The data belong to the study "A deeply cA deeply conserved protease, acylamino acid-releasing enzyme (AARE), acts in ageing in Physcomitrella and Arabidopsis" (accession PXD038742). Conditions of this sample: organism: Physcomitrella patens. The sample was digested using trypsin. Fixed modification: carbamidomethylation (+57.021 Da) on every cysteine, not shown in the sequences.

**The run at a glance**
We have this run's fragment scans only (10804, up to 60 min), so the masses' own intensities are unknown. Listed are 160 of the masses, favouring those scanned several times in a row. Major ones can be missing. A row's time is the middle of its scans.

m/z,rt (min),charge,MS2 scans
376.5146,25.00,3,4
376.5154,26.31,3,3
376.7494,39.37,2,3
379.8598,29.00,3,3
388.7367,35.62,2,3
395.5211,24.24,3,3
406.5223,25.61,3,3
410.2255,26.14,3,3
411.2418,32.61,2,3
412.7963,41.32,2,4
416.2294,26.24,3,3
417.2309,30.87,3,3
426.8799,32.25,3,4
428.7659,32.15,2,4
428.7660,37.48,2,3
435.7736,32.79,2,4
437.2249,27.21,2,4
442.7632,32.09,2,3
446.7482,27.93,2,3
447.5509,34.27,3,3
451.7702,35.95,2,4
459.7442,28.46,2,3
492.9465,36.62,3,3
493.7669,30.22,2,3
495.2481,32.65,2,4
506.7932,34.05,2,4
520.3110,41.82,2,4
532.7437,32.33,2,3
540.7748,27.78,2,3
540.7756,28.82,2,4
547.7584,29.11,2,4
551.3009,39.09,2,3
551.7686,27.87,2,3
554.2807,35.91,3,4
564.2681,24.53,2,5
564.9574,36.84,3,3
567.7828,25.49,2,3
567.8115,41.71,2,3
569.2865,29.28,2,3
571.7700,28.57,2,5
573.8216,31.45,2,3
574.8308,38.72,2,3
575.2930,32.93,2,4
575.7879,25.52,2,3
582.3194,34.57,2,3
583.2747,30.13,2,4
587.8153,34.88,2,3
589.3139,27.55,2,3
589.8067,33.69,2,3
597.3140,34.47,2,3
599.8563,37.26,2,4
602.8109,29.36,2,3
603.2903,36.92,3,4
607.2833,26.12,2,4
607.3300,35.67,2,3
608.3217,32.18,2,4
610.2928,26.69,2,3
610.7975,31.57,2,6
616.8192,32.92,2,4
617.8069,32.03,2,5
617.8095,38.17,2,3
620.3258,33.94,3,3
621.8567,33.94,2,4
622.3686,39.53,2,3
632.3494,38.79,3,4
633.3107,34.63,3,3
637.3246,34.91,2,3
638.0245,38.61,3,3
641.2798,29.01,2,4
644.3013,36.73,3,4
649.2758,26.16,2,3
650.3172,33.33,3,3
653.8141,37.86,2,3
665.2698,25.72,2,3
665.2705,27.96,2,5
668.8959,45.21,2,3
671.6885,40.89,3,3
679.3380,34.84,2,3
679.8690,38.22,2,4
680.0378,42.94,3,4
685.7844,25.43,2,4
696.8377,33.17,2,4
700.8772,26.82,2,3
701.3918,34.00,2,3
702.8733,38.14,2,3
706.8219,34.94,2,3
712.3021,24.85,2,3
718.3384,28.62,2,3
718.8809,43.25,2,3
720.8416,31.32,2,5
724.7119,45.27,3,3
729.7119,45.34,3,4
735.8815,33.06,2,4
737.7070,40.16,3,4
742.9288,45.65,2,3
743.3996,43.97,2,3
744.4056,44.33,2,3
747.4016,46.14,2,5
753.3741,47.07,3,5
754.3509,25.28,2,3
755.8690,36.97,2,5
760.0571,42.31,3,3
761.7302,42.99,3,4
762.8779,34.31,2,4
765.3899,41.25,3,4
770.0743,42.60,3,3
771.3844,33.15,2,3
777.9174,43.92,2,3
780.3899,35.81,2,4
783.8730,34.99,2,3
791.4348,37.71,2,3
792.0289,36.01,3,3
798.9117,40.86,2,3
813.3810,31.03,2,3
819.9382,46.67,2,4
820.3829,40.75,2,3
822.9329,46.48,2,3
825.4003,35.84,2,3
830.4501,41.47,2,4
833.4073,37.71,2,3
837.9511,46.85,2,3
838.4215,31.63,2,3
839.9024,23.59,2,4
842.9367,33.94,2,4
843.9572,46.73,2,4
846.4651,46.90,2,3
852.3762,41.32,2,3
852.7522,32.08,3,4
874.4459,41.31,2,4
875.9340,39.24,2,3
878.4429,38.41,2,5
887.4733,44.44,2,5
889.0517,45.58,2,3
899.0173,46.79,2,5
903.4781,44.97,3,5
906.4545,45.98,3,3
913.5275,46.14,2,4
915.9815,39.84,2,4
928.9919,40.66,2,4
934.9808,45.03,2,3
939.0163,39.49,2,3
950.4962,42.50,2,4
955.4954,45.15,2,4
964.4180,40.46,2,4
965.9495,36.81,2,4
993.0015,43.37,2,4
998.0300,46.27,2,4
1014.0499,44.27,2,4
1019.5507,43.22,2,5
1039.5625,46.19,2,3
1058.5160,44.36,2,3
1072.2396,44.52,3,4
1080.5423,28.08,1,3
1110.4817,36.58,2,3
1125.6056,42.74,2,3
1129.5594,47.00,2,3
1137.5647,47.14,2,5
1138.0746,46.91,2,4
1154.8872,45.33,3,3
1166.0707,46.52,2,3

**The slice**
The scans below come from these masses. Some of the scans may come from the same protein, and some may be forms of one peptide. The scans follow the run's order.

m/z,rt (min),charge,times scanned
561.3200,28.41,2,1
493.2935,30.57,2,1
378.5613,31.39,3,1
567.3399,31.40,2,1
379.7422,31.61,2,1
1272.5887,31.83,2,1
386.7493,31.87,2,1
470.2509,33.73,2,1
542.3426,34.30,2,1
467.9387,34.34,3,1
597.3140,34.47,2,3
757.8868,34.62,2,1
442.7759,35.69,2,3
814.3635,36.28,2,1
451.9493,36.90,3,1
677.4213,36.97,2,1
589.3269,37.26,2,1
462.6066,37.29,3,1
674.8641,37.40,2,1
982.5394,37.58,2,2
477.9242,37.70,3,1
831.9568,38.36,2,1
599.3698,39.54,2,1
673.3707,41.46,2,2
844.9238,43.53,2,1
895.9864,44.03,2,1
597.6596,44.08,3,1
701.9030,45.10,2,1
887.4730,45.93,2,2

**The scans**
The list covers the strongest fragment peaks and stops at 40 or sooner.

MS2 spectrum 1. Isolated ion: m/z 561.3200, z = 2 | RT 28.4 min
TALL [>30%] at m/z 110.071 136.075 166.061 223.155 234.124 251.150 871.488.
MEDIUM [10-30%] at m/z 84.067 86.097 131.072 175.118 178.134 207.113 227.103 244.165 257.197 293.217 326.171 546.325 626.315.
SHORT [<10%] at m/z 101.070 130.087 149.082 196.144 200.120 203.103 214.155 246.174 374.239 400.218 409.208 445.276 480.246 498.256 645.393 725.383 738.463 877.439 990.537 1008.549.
Peptide call: LHPEVTAQVK - 0.99
From: Large ribosomal subunit protein bL9c (PHYPA_000220, A0A2K1L6Y2, Physcomitrium patens)
Assignments:
86.10: imm(L/I)
101.07: imm(Q)
110.07: imm(H)
130.09: y1-NH3
223.16: a2
227.10: PE internal
251.15: b2
326.17: PEV internal
374.24: y3
400.22: VTAQ internal
445.28: y4
498.26: PEVTA internal
546.33: y5
626.32: PEVTAQ internal
645.39: y6
871.49: y8
990.54: y9-H2O
1008.55: y9

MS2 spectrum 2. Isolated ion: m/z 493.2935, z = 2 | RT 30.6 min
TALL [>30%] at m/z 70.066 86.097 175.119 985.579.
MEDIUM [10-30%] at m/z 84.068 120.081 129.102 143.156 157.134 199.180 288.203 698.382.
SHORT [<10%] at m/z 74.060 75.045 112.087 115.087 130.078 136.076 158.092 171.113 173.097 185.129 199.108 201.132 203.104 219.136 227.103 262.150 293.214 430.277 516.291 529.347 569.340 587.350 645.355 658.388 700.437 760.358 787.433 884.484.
Peptide call: AIRVEELR - 0.99
From: Large ribosomal subunit protein bL9c (PHYPA_000220, A0A2K1L6Y2, Physcomitrium patens)
Assignments:
86.10: imm(L/I)
112.09: imm(R-NH3)
157.13: a2
158.09: y1-NH3
175.12: y1
185.13: b2
288.20: y2
569.34: b5
645.36: y5
698.38: b6
985.58: p
Probable co-eluting peptide: TPEEVLAAR [z=2] - b2 199.11, y4 430.28, y5 529.35, y6 658.39, y7 787.43, y8 884.48

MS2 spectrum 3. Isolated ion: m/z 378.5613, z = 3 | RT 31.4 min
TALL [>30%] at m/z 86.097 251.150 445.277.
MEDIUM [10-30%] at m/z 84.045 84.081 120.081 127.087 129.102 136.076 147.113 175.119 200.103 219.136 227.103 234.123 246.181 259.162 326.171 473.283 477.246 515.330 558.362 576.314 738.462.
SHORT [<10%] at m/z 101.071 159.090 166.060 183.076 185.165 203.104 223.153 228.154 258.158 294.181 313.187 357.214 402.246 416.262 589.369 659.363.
Peptide call: LHPEVIAQVK - 0.99
From: a variant or close relative of Large ribosomal subunit protein bL9c (PHYPA_000220, A0A2K1L6Y2, Physcomitrium patens)
Assignments:
84.05: imm(E-H2O)
84.08: imm(K-NH3)
86.10: imm(L/I)
101.07: imm(Q)
129.10: y1-H2O
147.11: y1
200.10: AQ internal
223.15: a2
227.10: PE internal
246.18: y2
251.15: b2
313.19: IAQ internal
326.17: PEV internal
357.21: y3-NH3
445.28: y4
477.25: b4
558.36: y5
576.31: b5

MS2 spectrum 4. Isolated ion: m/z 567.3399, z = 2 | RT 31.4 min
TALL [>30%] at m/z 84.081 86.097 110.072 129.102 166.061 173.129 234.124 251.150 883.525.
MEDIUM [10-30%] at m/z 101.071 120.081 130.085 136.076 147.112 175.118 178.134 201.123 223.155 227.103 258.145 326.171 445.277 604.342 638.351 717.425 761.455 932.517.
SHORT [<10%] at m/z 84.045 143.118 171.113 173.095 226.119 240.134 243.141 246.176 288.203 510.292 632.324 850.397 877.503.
The same neutral mass as scan 3, in a different charge state and at about the same time. Shared peaks include that scan's b2, y1 and y4.
Peptide call: LHPEVIAQVK - 0.90
From: a variant or close relative of Large ribosomal subunit protein bL9c (PHYPA_000220, A0A2K1L6Y2, Physcomitrium patens)
Assignments:
84.05: imm(E-H2O)
84.08: imm(K-NH3)
86.10: imm(L/I)
101.07: imm(Q)
110.07: imm(H)
129.10: y1-H2O
130.09: y1-NH3
147.11: y1
223.16: a2
251.15: b2
326.17: PEV internal
445.28: y4
510.29: PEVIA internal
638.35: PEVIAQ internal
883.53: y8

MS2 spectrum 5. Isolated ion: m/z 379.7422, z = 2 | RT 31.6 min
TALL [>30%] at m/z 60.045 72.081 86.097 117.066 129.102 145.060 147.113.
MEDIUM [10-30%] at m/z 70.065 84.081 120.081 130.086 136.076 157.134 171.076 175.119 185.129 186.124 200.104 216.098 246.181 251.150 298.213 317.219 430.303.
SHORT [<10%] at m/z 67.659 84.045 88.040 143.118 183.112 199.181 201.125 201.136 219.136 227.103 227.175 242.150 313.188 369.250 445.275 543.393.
Peptide call: SGALLAVK - 0.99
From: a variant or close relative of Large ribosomal subunit protein bL9c (PHYPA_000220, A0A2K1L6Y2, Physcomitrium patens)
Assignments:
60.05: a1
72.08: imm(V)
84.08: imm(K-NH3)
86.10: imm(L/I)
117.07: a2
129.10: y1-H2O
130.09: y1-NH3
145.06: b2
147.11: y1
157.13: AL-CO internal
185.13: AL internal
199.18: LL-CO internal
216.10: b3
227.18: LL internal
242.15: GAL internal
246.18: y2
298.21: ALL internal
317.22: y3
369.25: ALLA internal
430.30: y4
543.39: y5

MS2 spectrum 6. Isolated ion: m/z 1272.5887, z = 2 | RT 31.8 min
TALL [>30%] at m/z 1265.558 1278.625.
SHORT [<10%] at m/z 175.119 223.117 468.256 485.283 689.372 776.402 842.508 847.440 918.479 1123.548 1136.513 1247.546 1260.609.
Peptide call: no reliable match

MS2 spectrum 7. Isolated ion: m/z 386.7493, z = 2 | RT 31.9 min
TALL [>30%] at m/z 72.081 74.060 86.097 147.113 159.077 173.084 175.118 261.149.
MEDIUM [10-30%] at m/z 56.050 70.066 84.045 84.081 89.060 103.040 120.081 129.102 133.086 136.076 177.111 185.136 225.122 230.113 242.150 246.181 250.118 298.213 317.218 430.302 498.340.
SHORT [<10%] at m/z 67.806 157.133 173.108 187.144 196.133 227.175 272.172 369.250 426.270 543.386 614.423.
Peptide call: TGALLAVK - 0.99
From: Large ribosomal subunit protein bL9c (PHYPA_000220, A0A2K1L6Y2, Physcomitrium patens)
Assignments:
72.08: imm(V)
74.06: a1
84.08: imm(K-NH3)
86.10: imm(L/I)
129.10: y1-H2O
147.11: y1
159.08: b2
227.18: LL internal
230.11: b3
242.15: GAL internal
246.18: y2
298.21: ALL internal
317.22: y3
369.25: ALLA internal
430.30: y4
543.39: y5
614.42: y6

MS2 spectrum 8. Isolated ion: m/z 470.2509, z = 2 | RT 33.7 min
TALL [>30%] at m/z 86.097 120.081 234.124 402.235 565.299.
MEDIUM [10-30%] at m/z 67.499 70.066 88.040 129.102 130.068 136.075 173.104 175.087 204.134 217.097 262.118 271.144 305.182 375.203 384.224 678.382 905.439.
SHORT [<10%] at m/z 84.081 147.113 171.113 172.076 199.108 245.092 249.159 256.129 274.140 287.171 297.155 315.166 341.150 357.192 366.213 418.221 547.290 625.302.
Peptide call: NFLYPTGK - 0.99
From: Large ribosomal subunit protein bL9c (PHYPA_000220, A0A2K1L6Y2, Physcomitrium patens)
Assignments:
70.07: imm(P)
84.08: imm(K-NH3)
86.10: imm(L/I)
120.08: imm(F)
129.10: y1-H2O
136.08: imm(Y)
147.11: y1
171.11: PT-CO internal
199.11: PT internal
204.13: y2
234.12: a2
245.09: b2-NH3
256.13: PTG internal
262.12: b2
287.17: y3-H2O
305.18: y3
357.19: b3-H2O
375.20: b3
384.22: y4-H2O
402.24: y4
547.29: y5-H2O
565.30: y5
678.38: y6

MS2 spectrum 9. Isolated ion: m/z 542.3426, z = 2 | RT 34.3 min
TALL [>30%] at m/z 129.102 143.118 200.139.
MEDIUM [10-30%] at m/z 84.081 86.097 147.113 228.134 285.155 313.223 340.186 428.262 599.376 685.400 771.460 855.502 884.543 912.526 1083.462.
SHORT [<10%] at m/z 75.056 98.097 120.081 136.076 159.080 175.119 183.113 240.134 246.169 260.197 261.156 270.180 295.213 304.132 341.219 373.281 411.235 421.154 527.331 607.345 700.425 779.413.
Peptide call: AKLATPEILK - 0.99
From: Large ribosomal subunit protein bL9c (PHYPA_000220, A0A2K1L6Y2, Physcomitrium patens)
Assignments:
84.08: imm(K-NH3)
86.10: imm(L/I)
129.10: y1-H2O
147.11: y1
183.11: b2-NH3
200.14: b2
260.20: y2
295.21: b3-H2O
313.22: b3
340.19: PEI internal
373.28: y3
599.38: y5
700.43: y6
771.46: y7
884.54: y8

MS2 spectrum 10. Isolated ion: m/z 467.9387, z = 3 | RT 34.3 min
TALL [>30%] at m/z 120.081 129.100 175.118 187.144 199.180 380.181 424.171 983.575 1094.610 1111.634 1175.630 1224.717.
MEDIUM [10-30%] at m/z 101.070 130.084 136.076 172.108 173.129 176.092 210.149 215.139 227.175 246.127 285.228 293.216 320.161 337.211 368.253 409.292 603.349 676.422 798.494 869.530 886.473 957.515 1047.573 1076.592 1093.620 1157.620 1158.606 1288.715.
Peptide call: LLQNAGM[+15.9949]LTLRR - 0.90
From: Large ribosomal subunit protein bL9c (PHYPA_000220, A0A2K1L6Y2, Physcomitrium patens)
Assignments:
101.07: imm(Q)
175.12: y1
199.18: a2
227.18: b2
798.49: y7-CH4SO
869.53: y8-CH4SO
983.58: y9-CH4SO
1047.57: y9
1111.63: y10-CH4SO
1157.62: y10-H2O
1158.61: y10-NH3
1175.63: y10
1224.72: y11-CH4SO
1288.72: y11

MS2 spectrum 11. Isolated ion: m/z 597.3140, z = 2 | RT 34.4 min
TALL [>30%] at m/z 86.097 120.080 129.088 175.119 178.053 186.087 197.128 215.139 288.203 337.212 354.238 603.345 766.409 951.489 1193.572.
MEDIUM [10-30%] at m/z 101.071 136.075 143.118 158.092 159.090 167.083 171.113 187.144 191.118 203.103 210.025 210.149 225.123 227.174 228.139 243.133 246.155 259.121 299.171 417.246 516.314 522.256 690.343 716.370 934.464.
Peptide call: EIGQYSVEIR - 0.99
From: a variant or close relative of Large ribosomal subunit protein bL9c (PHYPA_000220, A0A2K1L6Y2, Physcomitrium patens)
Assignments:
86.10: imm(L/I)
101.07: imm(Q)
136.08: imm(Y)
143.12: IG-CO internal
158.09: y1-NH3
171.11: IG internal
175.12: y1
186.09: GQ internal
215.14: a2
225.12: b2-H2O
243.13: b2
288.20: y2
299.17: IGQ internal
417.25: y3
516.31: y4
603.35: y5
766.41: y6
934.46: y8-NH3
951.49: y8

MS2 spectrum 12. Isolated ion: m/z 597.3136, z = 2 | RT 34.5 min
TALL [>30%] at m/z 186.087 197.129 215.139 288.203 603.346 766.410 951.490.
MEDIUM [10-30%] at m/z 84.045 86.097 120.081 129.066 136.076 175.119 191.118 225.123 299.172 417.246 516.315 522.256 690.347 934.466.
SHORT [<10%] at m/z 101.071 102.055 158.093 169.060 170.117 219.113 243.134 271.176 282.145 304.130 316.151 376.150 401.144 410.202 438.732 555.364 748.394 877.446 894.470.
The same precursor as scan 11 and at about the same time. Recurring here: scan 11's b2, y1, y2, y3, y4, y5, y6 and y8.
Peptide call: EIGQYSVEIR - 0.99
From: a variant or close relative of Large ribosomal subunit protein bL9c (PHYPA_000220, A0A2K1L6Y2, Physcomitrium patens)
Assignments:
84.05: imm(E-H2O)
86.10: imm(L/I)
101.07: imm(Q)
102.06: a1
136.08: imm(Y)
158.09: y1-NH3
175.12: y1
186.09: GQ internal
215.14: a2
225.12: b2-H2O
243.13: b2
271.18: y2-NH3
282.15: b3-H2O
288.20: y2
299.17: IGQ internal
316.15: SVE internal
410.20: b4-H2O
417.25: y3
438.73: y7-H2O^2
516.32: y4
603.35: y5
748.39: y6-H2O
766.41: y6
877.45: y7-NH3
894.47: y7
934.47: y8-NH3
951.49: y8

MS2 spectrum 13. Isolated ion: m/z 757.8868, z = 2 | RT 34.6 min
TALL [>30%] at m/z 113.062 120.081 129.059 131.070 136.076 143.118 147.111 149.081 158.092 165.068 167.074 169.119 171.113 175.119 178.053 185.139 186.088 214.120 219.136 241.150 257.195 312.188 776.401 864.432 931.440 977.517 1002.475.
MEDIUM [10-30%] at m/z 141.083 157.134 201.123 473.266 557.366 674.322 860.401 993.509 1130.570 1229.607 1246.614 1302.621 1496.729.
Peptide call: LVSNVAAWEQNQR - 0.95
From: Remorin C-terminal domain-containing protein (LOC112288769, A0A2K1JUP7, Physcomitrium patens)
Assignments:
158.09: y1-NH3
175.12: y1
674.32: y5
860.40: y6
931.44: y7
1002.48: y8
1302.62: y11

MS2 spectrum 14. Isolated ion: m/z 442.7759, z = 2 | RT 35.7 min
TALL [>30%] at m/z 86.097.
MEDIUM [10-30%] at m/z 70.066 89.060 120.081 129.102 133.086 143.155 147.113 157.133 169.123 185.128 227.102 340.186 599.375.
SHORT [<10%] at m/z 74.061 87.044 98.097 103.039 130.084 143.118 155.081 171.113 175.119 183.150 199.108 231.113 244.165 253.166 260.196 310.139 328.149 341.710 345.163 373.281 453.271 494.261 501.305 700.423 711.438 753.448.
Compared with scan 9, the neutral mass is about 199.13 Da lighter. Recurring here: that scan's y1, y2, y3, y5 and y6.
Peptide call: LATPEILK - 0.99
From: Large ribosomal subunit protein bL9c (PHYPA_000220, A0A2K1L6Y2, Physcomitrium patens)
Assignments:
70.07: imm(P)
74.06: imm(T)
86.10: imm(L/I)
129.10: y1-H2O
130.08: y1-NH3
147.11: y1
157.13: a2
171.11: TP-CO internal
185.13: b2
199.11: TP internal
227.10: PE internal
260.20: y2
310.14: TPE-H2O internal
328.15: TPE internal
340.19: PEI internal
341.71: y6-H2O^2
373.28: y3
453.27: PEIL internal
494.26: b5-H2O
599.38: y5
700.42: y6
753.45: y7-H2O

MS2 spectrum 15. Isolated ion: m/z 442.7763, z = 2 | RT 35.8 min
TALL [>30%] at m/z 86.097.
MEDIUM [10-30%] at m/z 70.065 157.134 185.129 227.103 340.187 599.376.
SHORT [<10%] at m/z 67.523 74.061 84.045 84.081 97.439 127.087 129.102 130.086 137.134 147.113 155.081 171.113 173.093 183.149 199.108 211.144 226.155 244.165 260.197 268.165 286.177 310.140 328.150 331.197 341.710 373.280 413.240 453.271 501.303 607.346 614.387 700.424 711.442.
Same precursor as scan 14 and at about the same time. Shared peaks include scan 14's b2, y1, y2, y3, y5 and y6.
Peptide call: LATPEILK - 0.99
From: Large ribosomal subunit protein bL9c (PHYPA_000220, A0A2K1L6Y2, Physcomitrium patens)
Assignments:
70.07: imm(P)
74.06: imm(T)
84.05: imm(E-H2O)
84.08: imm(K-NH3)
86.10: imm(L/I)
129.10: y1-H2O
130.09: y1-NH3
147.11: y1
155.08: AT-H2O internal
157.13: a2
171.11: TP-CO internal
173.09: AT internal
185.13: b2
199.11: TP internal
227.10: PE internal
260.20: y2
268.17: b3-H2O
286.18: b3
310.14: TPE-H2O internal
328.15: TPE internal
340.19: PEI internal
341.71: y6-H2O^2
373.28: y3
453.27: PEIL internal
599.38: y5
607.35: b6-H2O
700.42: y6

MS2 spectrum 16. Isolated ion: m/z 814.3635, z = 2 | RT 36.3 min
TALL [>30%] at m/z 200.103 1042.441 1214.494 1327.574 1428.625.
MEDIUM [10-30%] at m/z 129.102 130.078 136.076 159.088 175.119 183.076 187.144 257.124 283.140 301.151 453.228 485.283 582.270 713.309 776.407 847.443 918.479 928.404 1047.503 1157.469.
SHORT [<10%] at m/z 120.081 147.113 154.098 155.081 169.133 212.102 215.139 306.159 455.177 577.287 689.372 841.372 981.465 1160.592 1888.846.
Peptide call: AQTLGDNSQMEFMR - 0.99
From: Histidine kinase/HSP90-like ATPase domain-containing protein (LOC112289994, A0A2K1JRQ9, Physcomitrium patens)
Assignments:
120.08: imm(F)
175.12: y1
183.08: b2-NH3
187.14: TL-CO internal
200.10: b2
215.14: TL internal
283.14: b3-H2O
301.15: b3
306.16: y2
453.23: y3
582.27: y4
713.31: y5
841.37: y6
928.40: y7
1042.44: y8
1157.47: y9
1214.49: y10
1327.57: y11
1428.63: y12

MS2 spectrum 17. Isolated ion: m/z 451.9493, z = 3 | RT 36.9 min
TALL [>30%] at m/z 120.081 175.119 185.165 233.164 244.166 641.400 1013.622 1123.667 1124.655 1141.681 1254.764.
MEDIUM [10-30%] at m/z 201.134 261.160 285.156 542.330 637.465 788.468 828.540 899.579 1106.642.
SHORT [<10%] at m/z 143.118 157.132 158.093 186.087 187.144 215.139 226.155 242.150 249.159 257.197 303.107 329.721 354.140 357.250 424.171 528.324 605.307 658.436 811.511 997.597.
Peptide call: VLQNAGILTLRR - 0.99
From: a variant or close relative of Large ribosomal subunit protein bL9c (PHYPA_000220, A0A2K1L6Y2, Physcomitrium patens)
Assignments:
158.09: y1-NH3
175.12: y1
185.17: a2
186.09: NA internal
187.14: LT-CO internal
215.14: LT internal
242.15: LQ internal
329.72: y5^2
528.32: y4-NH3
658.44: y5
811.51: y7-NH3
828.54: y7
899.58: y8
1013.62: y9
1123.67: y10-H2O
1124.66: y10-NH3
1141.68: y10
1254.76: y11

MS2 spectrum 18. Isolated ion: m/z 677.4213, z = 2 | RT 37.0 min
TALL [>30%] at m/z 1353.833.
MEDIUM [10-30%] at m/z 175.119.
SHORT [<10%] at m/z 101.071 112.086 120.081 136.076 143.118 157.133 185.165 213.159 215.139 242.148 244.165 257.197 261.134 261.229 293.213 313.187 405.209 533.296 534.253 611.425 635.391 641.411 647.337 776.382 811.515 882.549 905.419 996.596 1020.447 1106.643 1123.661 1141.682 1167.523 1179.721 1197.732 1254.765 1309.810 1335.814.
The same neutral mass as scan 17, at another charge and at about the same time. The peaks in common include scan 17's y1, y10 and y11.
Peptide call: VLQNAGILTLRR - 0.90
From: a variant or close relative of Large ribosomal subunit protein bL9c (PHYPA_000220, A0A2K1L6Y2, Physcomitrium patens)
Assignments:
101.07: imm(Q)
112.09: imm(R-NH3)
175.12: y1
185.17: a2
213.16: b2
641.41: y5-NH3
811.52: y7-NH3
882.55: y8-NH3
996.60: y9-NH3
1123.66: y10-H2O
1141.68: y10
1179.72: b11
1254.77: y11
1353.83: p

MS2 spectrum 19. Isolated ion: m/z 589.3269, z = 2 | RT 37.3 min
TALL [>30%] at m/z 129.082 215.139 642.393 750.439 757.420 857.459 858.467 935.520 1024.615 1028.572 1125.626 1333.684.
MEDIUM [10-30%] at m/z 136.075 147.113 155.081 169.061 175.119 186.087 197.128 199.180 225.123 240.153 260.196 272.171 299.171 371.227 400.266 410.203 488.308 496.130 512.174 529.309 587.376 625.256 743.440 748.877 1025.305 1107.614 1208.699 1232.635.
Peptide call: EIGQYVVEIK - 0.99
From: Large ribosomal subunit protein bL9c (PHYPA_000220, A0A2K1L6Y2, Physcomitrium patens)
Assignments:
136.08: imm(Y)
147.11: y1
215.14: a2
225.12: b2-H2O
260.20: y2
299.17: IGQ internal
371.23: y3-H2O
410.20: b4-H2O
488.31: y4
587.38: y5
750.44: y6
935.52: y8
Probable co-eluting peptide: QGDNDLPGLTDIEKPR [z=3] - y1 175.12, b2 186.09, y2 272.17, y3 400.27, y4 529.31, y5 642.39, y6 757.42, y7 858.47, y9 1028.57, y10 1125.63

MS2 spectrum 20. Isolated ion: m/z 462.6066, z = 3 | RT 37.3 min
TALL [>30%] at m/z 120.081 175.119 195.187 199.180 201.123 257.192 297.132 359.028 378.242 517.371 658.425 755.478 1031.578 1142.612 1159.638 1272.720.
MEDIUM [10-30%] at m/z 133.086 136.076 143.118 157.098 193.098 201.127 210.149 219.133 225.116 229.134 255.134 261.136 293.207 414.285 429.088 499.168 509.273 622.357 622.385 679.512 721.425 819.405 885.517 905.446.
Against scan 10, this peptide measures about 16.00 Da lighter. The peaks in common include scan 10's y1. Shifted by that mass: that scan's y9 to 1031.58, y10 to 1159.64, y11 to 1272.72.
Peptide call: LLQNAGMLTLRR - 0.90
From: Large ribosomal subunit protein bL9c (PHYPA_000220, A0A2K1L6Y2, Physcomitrium patens)
Assignments:
175.12: y1
199.18: a2
1031.58: y9
1142.61: y10-NH3
1159.64: y10
1272.72: y11

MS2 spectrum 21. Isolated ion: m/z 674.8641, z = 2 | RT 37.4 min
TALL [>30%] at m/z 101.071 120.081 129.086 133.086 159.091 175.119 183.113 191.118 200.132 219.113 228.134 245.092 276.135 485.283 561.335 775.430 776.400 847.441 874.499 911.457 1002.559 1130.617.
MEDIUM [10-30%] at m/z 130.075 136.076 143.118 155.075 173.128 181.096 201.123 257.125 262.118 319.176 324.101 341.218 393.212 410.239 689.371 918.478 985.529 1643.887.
Peptide call: FAGAQVVDSSVLR - 0.99
From: Amine oxidase domain-containing protein (LOC112274541, A0A2K1IRT2, Physcomitrium patens)
Assignments:
101.07: imm(Q)
120.08: imm(F)
175.12: y1
191.12: a2
219.11: b2
228.13: QV internal
257.13: GAQ internal
276.14: b3
561.34: y5
775.43: y7
874.50: y8
985.53: y9-NH3
1002.56: y9
1130.62: y11

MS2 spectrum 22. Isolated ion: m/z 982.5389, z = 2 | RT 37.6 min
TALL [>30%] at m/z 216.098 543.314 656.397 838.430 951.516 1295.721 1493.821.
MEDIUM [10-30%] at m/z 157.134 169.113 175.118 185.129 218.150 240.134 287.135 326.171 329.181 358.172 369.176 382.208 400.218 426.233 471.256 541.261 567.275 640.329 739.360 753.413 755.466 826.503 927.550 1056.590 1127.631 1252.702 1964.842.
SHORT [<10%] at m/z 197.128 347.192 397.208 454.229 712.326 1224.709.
Peptide call: AISQAPTPAAETAVIPVEAK - 0.99
From: Remorin C-terminal domain-containing protein (LOC112288769, A0A2K1JUP7, Physcomitrium patens)
Assignments:
157.13: a2
185.13: b2
197.13: PV internal
216.10: SQ internal
218.15: y2
240.13: PAA internal
287.14: SQA internal
326.17: PVE internal
329.18: y3-H2O
347.19: y3
369.18: PAAE internal
382.21: b4-H2O
397.21: PVEA internal
400.22: b4
454.23: b5-NH3
471.26: b5
541.26: PAAETA internal
543.31: y5
567.28: PTPAAE internal
656.40: y6
755.47: y7
826.50: y8
927.55: y9
1056.59: y10
1127.63: y11
1295.72: y13
1493.82: y15

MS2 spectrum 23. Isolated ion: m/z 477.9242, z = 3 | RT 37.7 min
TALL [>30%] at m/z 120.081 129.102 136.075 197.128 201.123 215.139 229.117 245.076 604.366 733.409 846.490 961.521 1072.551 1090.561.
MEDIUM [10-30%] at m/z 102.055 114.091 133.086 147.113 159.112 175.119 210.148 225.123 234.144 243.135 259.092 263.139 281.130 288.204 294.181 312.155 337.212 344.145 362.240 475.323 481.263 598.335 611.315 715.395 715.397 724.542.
Peptide call: ELVEDIEELKSK - 0.99
From: Cyanobacterial aminoacyl-tRNA synthetase CAAD domain-containing protein (LOC112273657, A0A2K1IU30, Physcomitrium patens)
Assignments:
102.06: a1
129.10: y1-H2O
147.11: y1
201.12: VE-CO internal
215.14: a2
225.12: b2-H2O
229.12: VE internal
234.14: y2
243.14: b2
245.08: ED internal
259.09: EE internal
344.15: VED internal
362.24: y3
475.32: y4
481.26: y8^2
604.37: y5
715.40: y6-H2O
733.41: y6
846.49: y7
961.52: y8
1072.55: y9-H2O
1090.56: y9

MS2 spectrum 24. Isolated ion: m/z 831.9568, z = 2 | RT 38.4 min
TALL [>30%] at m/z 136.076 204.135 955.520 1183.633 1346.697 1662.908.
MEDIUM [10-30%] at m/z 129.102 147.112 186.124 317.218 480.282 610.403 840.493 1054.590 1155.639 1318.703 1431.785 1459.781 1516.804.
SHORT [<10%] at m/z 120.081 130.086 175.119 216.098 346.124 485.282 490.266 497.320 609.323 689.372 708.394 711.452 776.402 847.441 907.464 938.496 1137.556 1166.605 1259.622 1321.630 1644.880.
Peptide call: RQVILTEDVEYLGK - 0.99
From: Large ribosomal subunit protein bL9c (PHYPA_000220, A0A2K1L6Y2, Physcomitrium patens)
Assignments:
129.10: y1-H2O
130.09: y1-NH3
136.08: imm(Y)
147.11: y1
186.12: y2-H2O
204.14: y2
317.22: y3
346.12: TED internal
480.28: y4
497.32: b4
609.32: y5
610.40: b5
708.39: y6
711.45: b6
840.49: b7
938.50: b8-NH3
955.52: b8
1054.59: b9
1155.64: a10
1166.61: y10
1183.63: b10
1318.70: a11
1346.70: b11
1431.79: a12
1459.78: b12
1516.80: b13
1662.91: p

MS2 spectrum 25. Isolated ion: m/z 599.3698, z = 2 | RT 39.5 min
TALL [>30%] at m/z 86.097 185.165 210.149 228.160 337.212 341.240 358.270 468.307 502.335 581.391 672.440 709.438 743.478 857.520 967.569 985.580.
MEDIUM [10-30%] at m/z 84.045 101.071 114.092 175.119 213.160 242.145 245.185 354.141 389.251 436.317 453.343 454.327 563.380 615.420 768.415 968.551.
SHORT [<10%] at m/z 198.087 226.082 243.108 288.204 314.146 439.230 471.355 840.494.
Compared with scan 17, this peptide measures about 156.10 Da lighter. Shared peaks include that scan's y1. Shifted by that mass: scan 17's y5 to 502.34 (y4 here), y7 to 672.44 (y6 here), y8 to 743.48 (y7 here), y9 to 857.52 (y8 here), y10 to 985.58 (y9 here).
Peptide call: VLQNAGILTLR - 0.99
From: a variant or close relative of Large ribosomal subunit protein bL9c (PHYPA_000220, A0A2K1L6Y2, Physcomitrium patens)
Assignments:
84.05: imm(Q-NH3)
86.10: imm(L/I)
101.07: imm(Q)
175.12: y1
185.17: a2
213.16: b2
243.11: QN internal
288.20: y2
314.15: QNA internal
389.25: y3
502.34: y4
615.42: y5
672.44: y6
743.48: y7
840.49: y8-NH3
857.52: y8
967.57: y9-H2O
968.55: y9-NH3
985.58: y9

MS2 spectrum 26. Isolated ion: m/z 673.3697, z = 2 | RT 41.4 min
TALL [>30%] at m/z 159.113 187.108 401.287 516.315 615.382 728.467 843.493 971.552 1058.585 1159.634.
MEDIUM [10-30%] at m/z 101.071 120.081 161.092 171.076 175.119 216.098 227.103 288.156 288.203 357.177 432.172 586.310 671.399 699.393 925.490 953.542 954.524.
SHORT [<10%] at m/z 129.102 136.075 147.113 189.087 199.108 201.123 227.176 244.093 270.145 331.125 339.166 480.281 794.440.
Peptide call: SVTSQDIVDIIR - 0.99
From: Large ribosomal subunit protein bL9c (PHYPA_000220, A0A2K1L6Y2, Physcomitrium patens)
Assignments:
101.07: imm(Q)
159.11: a2
161.09: TS-CO internal
171.08: TS-H2O internal
175.12: y1
187.11: b2
189.09: TS internal
201.12: VT internal
216.10: SQ internal
227.18: II internal
244.09: QD internal
270.15: b3-H2O
288.16: b3
288.20: y2
331.13: SQD internal
357.18: b4-H2O
401.29: y3
432.17: TSQD internal
516.32: y4
615.38: y5
728.47: y6
843.49: y7
953.54: y8-H2O
954.52: y8-NH3
971.55: y8
1058.59: y9
1159.63: y10

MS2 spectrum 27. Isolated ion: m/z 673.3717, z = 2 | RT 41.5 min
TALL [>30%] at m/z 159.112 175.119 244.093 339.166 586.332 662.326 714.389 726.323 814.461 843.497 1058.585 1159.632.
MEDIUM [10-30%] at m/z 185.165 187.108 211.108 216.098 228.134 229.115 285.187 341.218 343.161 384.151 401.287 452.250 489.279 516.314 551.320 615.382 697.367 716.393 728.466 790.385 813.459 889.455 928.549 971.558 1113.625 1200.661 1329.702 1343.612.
Same precursor as scan 26 and at about the same time. The peaks in common include that scan's y3, y4, y5, y6, y7, y8, y9 and y10.
Peptide call: SVTSQDIVDIIR - 0.99
From: Large ribosomal subunit protein bL9c (PHYPA_000220, A0A2K1L6Y2, Physcomitrium patens)
Assignments:
159.11: a2
175.12: y1
187.11: b2
401.29: y3
516.31: y4
615.38: y5
728.47: y6
843.50: y7
971.56: y8
1058.59: y9
1159.63: y10

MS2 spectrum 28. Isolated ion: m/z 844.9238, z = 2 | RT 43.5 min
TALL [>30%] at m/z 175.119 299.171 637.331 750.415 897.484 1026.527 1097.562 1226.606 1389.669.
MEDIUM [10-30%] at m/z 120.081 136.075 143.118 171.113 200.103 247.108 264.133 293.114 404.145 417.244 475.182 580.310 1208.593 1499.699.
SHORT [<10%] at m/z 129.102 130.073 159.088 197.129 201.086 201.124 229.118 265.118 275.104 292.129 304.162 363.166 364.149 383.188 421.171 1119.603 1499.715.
Peptide call: VAQYEAEFLGYLER isolated at M+1 - 0.99
From: Uncharacterized protein (LOC112292903, A9TKF6, Physcomitrium patens)
Assignments:
120.08: imm(F)
136.08: imm(Y)
143.12: a2
171.11: b2
175.12: y1
200.10: AQ internal
201.09: EA internal
264.13: QY-CO internal
265.12: YE-CO internal
275.10: YE-H2O internal
292.13: QY internal
293.11: YE internal
299.17: b3
304.16: y2
363.17: AQY internal
364.15: YEA internal
417.24: y3
421.17: QYE internal
580.31: y4
637.33: y5
750.42: y6
897.48: y7
1026.53: y8
1097.56: y9
1208.59: y10-H2O
1226.61: y10
1389.67: y11
1499.72: y12-H2O

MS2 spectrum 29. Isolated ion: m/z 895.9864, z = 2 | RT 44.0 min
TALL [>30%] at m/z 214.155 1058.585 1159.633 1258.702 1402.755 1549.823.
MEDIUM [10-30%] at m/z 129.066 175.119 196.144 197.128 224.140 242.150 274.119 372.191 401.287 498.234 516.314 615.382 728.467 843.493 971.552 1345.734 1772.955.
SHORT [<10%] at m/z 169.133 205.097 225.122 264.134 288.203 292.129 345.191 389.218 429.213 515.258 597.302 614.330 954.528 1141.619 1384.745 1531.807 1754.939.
Relative to scan 27, this peptide measures about 445.23 Da heavier. The peaks in common include that scan's y3, y4, y5, y6, y7, y8, y9 and y10.
Peptide call: QIFGSVTSQDIVDIIR - 0.99
From: Large ribosomal subunit protein bL9c (PHYPA_000220, A0A2K1L6Y2, Physcomitrium patens)
Assignments:
175.12: y1
205.10: FG internal
214.16: a2
224.14: b2-H2O
225.12: b2-NH3
242.15: b2
274.12: FGS-H2O internal
288.20: y2
292.13: FGS internal
372.19: b3-NH3
389.22: b3
401.29: y3
429.21: b4-NH3
515.26: b5-H2O
516.31: y4
614.33: b6-H2O
615.38: y5
728.47: y6
843.49: y7
954.53: y8-NH3
971.55: y8
1058.59: y9
1141.62: y10-H2O
1159.63: y10
1258.70: y11
1345.73: y12
1384.75: y13-H2O
1402.76: y13
1531.81: y14-H2O
1549.82: y14

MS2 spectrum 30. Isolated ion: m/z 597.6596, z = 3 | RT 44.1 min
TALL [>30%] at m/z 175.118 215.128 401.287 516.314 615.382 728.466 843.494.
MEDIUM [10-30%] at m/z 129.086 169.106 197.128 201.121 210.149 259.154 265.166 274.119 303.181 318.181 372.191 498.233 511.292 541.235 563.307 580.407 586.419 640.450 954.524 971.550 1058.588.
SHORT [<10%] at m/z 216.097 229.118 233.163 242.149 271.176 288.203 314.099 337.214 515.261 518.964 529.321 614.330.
The same neutral mass as scan 29, in a different charge state and at about the same time. Shared peaks include scan 29's y2, y3, y4, y5, y6, y7, y8 and y9.
Peptide call: QIFGSVTSQDIVDIIR - 0.99
From: Large ribosomal subunit protein bL9c (PHYPA_000220, A0A2K1L6Y2, Physcomitrium patens)
Assignments:
175.12: y1
216.10: SQ internal
229.12: DI internal
242.15: b2
271.18: y2-NH3
288.20: y2
318.18: IFG internal
372.19: b3-NH3
401.29: y3
515.26: b5-H2O
516.31: y4
614.33: b6-H2O
615.38: y5
728.47: y6
843.49: y7
954.52: y8-NH3
971.55: y8
1058.59: y9

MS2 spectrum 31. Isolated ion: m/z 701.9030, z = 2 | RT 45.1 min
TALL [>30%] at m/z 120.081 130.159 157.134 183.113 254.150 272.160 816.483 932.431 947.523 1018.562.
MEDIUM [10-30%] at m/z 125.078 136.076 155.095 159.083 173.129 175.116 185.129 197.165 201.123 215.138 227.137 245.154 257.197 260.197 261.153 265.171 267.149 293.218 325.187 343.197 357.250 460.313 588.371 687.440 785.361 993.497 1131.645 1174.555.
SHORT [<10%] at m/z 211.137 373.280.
Peptide call: ISAIAMEVQSLLK - 0.99
From: Uncharacterized protein (LOC112292903, A9TKF6, Physcomitrium patens)
Assignments:
157.13: AI-CO internal
173.13: a2
183.11: b2-H2O
185.13: AI internal
201.12: b2
254.15: b3-H2O
260.20: y2
272.16: b3
343.20: SAIA internal
373.28: y3
460.31: y4
588.37: y5
687.44: y6
816.48: y7
947.52: y8
1018.56: y9
1131.65: y10

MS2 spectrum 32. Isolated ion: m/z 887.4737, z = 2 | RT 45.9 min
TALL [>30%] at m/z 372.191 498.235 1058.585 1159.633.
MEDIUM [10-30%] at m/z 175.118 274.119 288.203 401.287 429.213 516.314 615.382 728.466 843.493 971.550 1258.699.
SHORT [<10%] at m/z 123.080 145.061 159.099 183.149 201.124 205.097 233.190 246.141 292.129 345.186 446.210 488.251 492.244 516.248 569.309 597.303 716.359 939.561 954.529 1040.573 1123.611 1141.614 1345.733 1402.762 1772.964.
Compared with scan 30, the neutral mass is about 17.02 Da lighter. Shared peaks include scan 30's y2, y3, y4, y5, y6, y7, y8 and y9.
Peptide call: [-17.0265]-QIFGSVTSQDIVDIIR - 0.99
From: Large ribosomal subunit protein bL9c (PHYPA_000220, A0A2K1L6Y2, Physcomitrium patens)
Assignments:
145.06: GS internal
175.12: y1
201.12: VT internal
205.10: FG internal
274.12: FGS-H2O internal
288.20: y2
292.13: FGS internal
372.19: b3
401.29: y3
429.21: b4
488.25: a5
498.24: b5-H2O
516.25: b5
516.31: y4
597.30: b6-H2O
615.38: y5
716.36: b7
728.47: y6
843.49: y7
954.53: y8-NH3
971.55: y8
1040.57: y9-H2O
1058.59: y9
1141.61: y10-H2O
1159.63: y10
1258.70: y11
1345.73: y12
1402.76: y13

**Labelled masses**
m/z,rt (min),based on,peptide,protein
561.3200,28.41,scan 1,LHPEVTAQVK,Large ribosomal subunit protein bL9c (A0A2K1L6Y2)
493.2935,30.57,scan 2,AIRVEELR,Large ribosomal subunit protein bL9c (A0A2K1L6Y2)
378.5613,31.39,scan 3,LHPEVIAQVK,a variant or close relative of Large ribosomal subunit protein bL9c (A0A2K1L6Y2)
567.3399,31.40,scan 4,LHPEVIAQVK,a variant or close relative of Large ribosomal subunit protein bL9c (A0A2K1L6Y2)
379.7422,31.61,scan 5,SGALLAVK,a variant or close relative of Large ribosomal subunit protein bL9c (A0A2K1L6Y2)
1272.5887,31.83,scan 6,not assigned,-
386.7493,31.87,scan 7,TGALLAVK,Large ribosomal subunit protein bL9c (A0A2K1L6Y2)
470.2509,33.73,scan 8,NFLYPTGK,Large ribosomal subunit protein bL9c (A0A2K1L6Y2)
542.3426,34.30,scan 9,AKLATPEILK,Large ribosomal subunit protein bL9c (A0A2K1L6Y2)
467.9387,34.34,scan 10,LLQNAGM[+15.9949]LTLRR,Large ribosomal subunit protein bL9c (A0A2K1L6Y2)
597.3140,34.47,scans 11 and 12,EIGQYSVEIR,a variant or close relative of Large ribosomal subunit protein bL9c (A0A2K1L6Y2)
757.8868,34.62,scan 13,LVSNVAAWEQNQR,Remorin C-terminal domain-containing protein (A0A2K1JUP7)
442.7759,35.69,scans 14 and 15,LATPEILK,Large ribosomal subunit protein bL9c (A0A2K1L6Y2)
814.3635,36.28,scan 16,AQTLGDNSQMEFMR,Histidine kinase/HSP90-like ATPase domain-containing protein (A0A2K1JRQ9)
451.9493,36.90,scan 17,VLQNAGILTLRR,a variant or close relative of Large ribosomal subunit protein bL9c (A0A2K1L6Y2)
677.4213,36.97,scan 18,VLQNAGILTLRR,a variant or close relative of Large ribosomal subunit protein bL9c (A0A2K1L6Y2)
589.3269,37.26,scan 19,EIGQYVVEIK,Large ribosomal subunit protein bL9c (A0A2K1L6Y2)
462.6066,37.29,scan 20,LLQNAGMLTLRR,Large ribosomal subunit protein bL9c (A0A2K1L6Y2)
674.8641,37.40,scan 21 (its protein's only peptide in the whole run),FAGAQVVDSSVLR,Amine oxidase domain-containing protein (A0A2K1IRT2) (rests on one peptide)
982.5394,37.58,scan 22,AISQAPTPAAETAVIPVEAK,Remorin C-terminal domain-containing protein (A0A2K1JUP7)
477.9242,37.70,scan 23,ELVEDIEELKSK,Cyanobacterial aminoacyl-tRNA synthetase CAAD domain-containing protein (A0A2K1IU30)
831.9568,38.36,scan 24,RQVILTEDVEYLGK,Large ribosomal subunit protein bL9c (A0A2K1L6Y2)
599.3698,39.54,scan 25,VLQNAGILTLR,a variant or close relative of Large ribosomal subunit protein bL9c (A0A2K1L6Y2)
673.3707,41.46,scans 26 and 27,SVTSQDIVDIIR,Large ribosomal subunit protein bL9c (A0A2K1L6Y2)
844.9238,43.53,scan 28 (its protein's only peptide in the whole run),VAQYEAEFLGYLER isolated at M+1,Uncharacterized protein (A9TKF6) (rests on one peptide)
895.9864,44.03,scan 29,QIFGSVTSQDIVDIIR,Large ribosomal subunit protein bL9c (A0A2K1L6Y2)
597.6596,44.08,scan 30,QIFGSVTSQDIVDIIR,Large ribosomal subunit protein bL9c (A0A2K1L6Y2)
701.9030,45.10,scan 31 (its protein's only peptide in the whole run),ISAIAMEVQSLLK,Uncharacterized protein (A9TKF6) (rests on one peptide)
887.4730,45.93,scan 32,[-17.0265]-QIFGSVTSQDIVDIIR,Large ribosomal subunit protein bL9c (A0A2K1L6Y2)

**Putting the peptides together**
- Scans 1, 2, 3, 4, 5, 7, 8, 9, 10, 11, 12, 14, 15, 17, 18, 19, 20, 24, 25, 26, 27, 29, 30 and 32: 16 peptides of Large ribosomal subunit protein bL9c (PHYPA_000220, A0A2K1L6Y2, Physcomitrium patens) or of its close relatives.
- Scans 13 and 22: 2 peptides of Remorin C-terminal domain-containing protein (LOC112288769, A0A2K1JUP7, Physcomitrium patens). These scans cover residues 31-50 and 77-89 of its 187 residues.
- Scans 28 and 31: 2 peptides of Uncharacterized protein (LOC112292903, A9TKF6, Physcomitrium patens). These scans cover residues 76-89 and 122-134 of its 371 residues.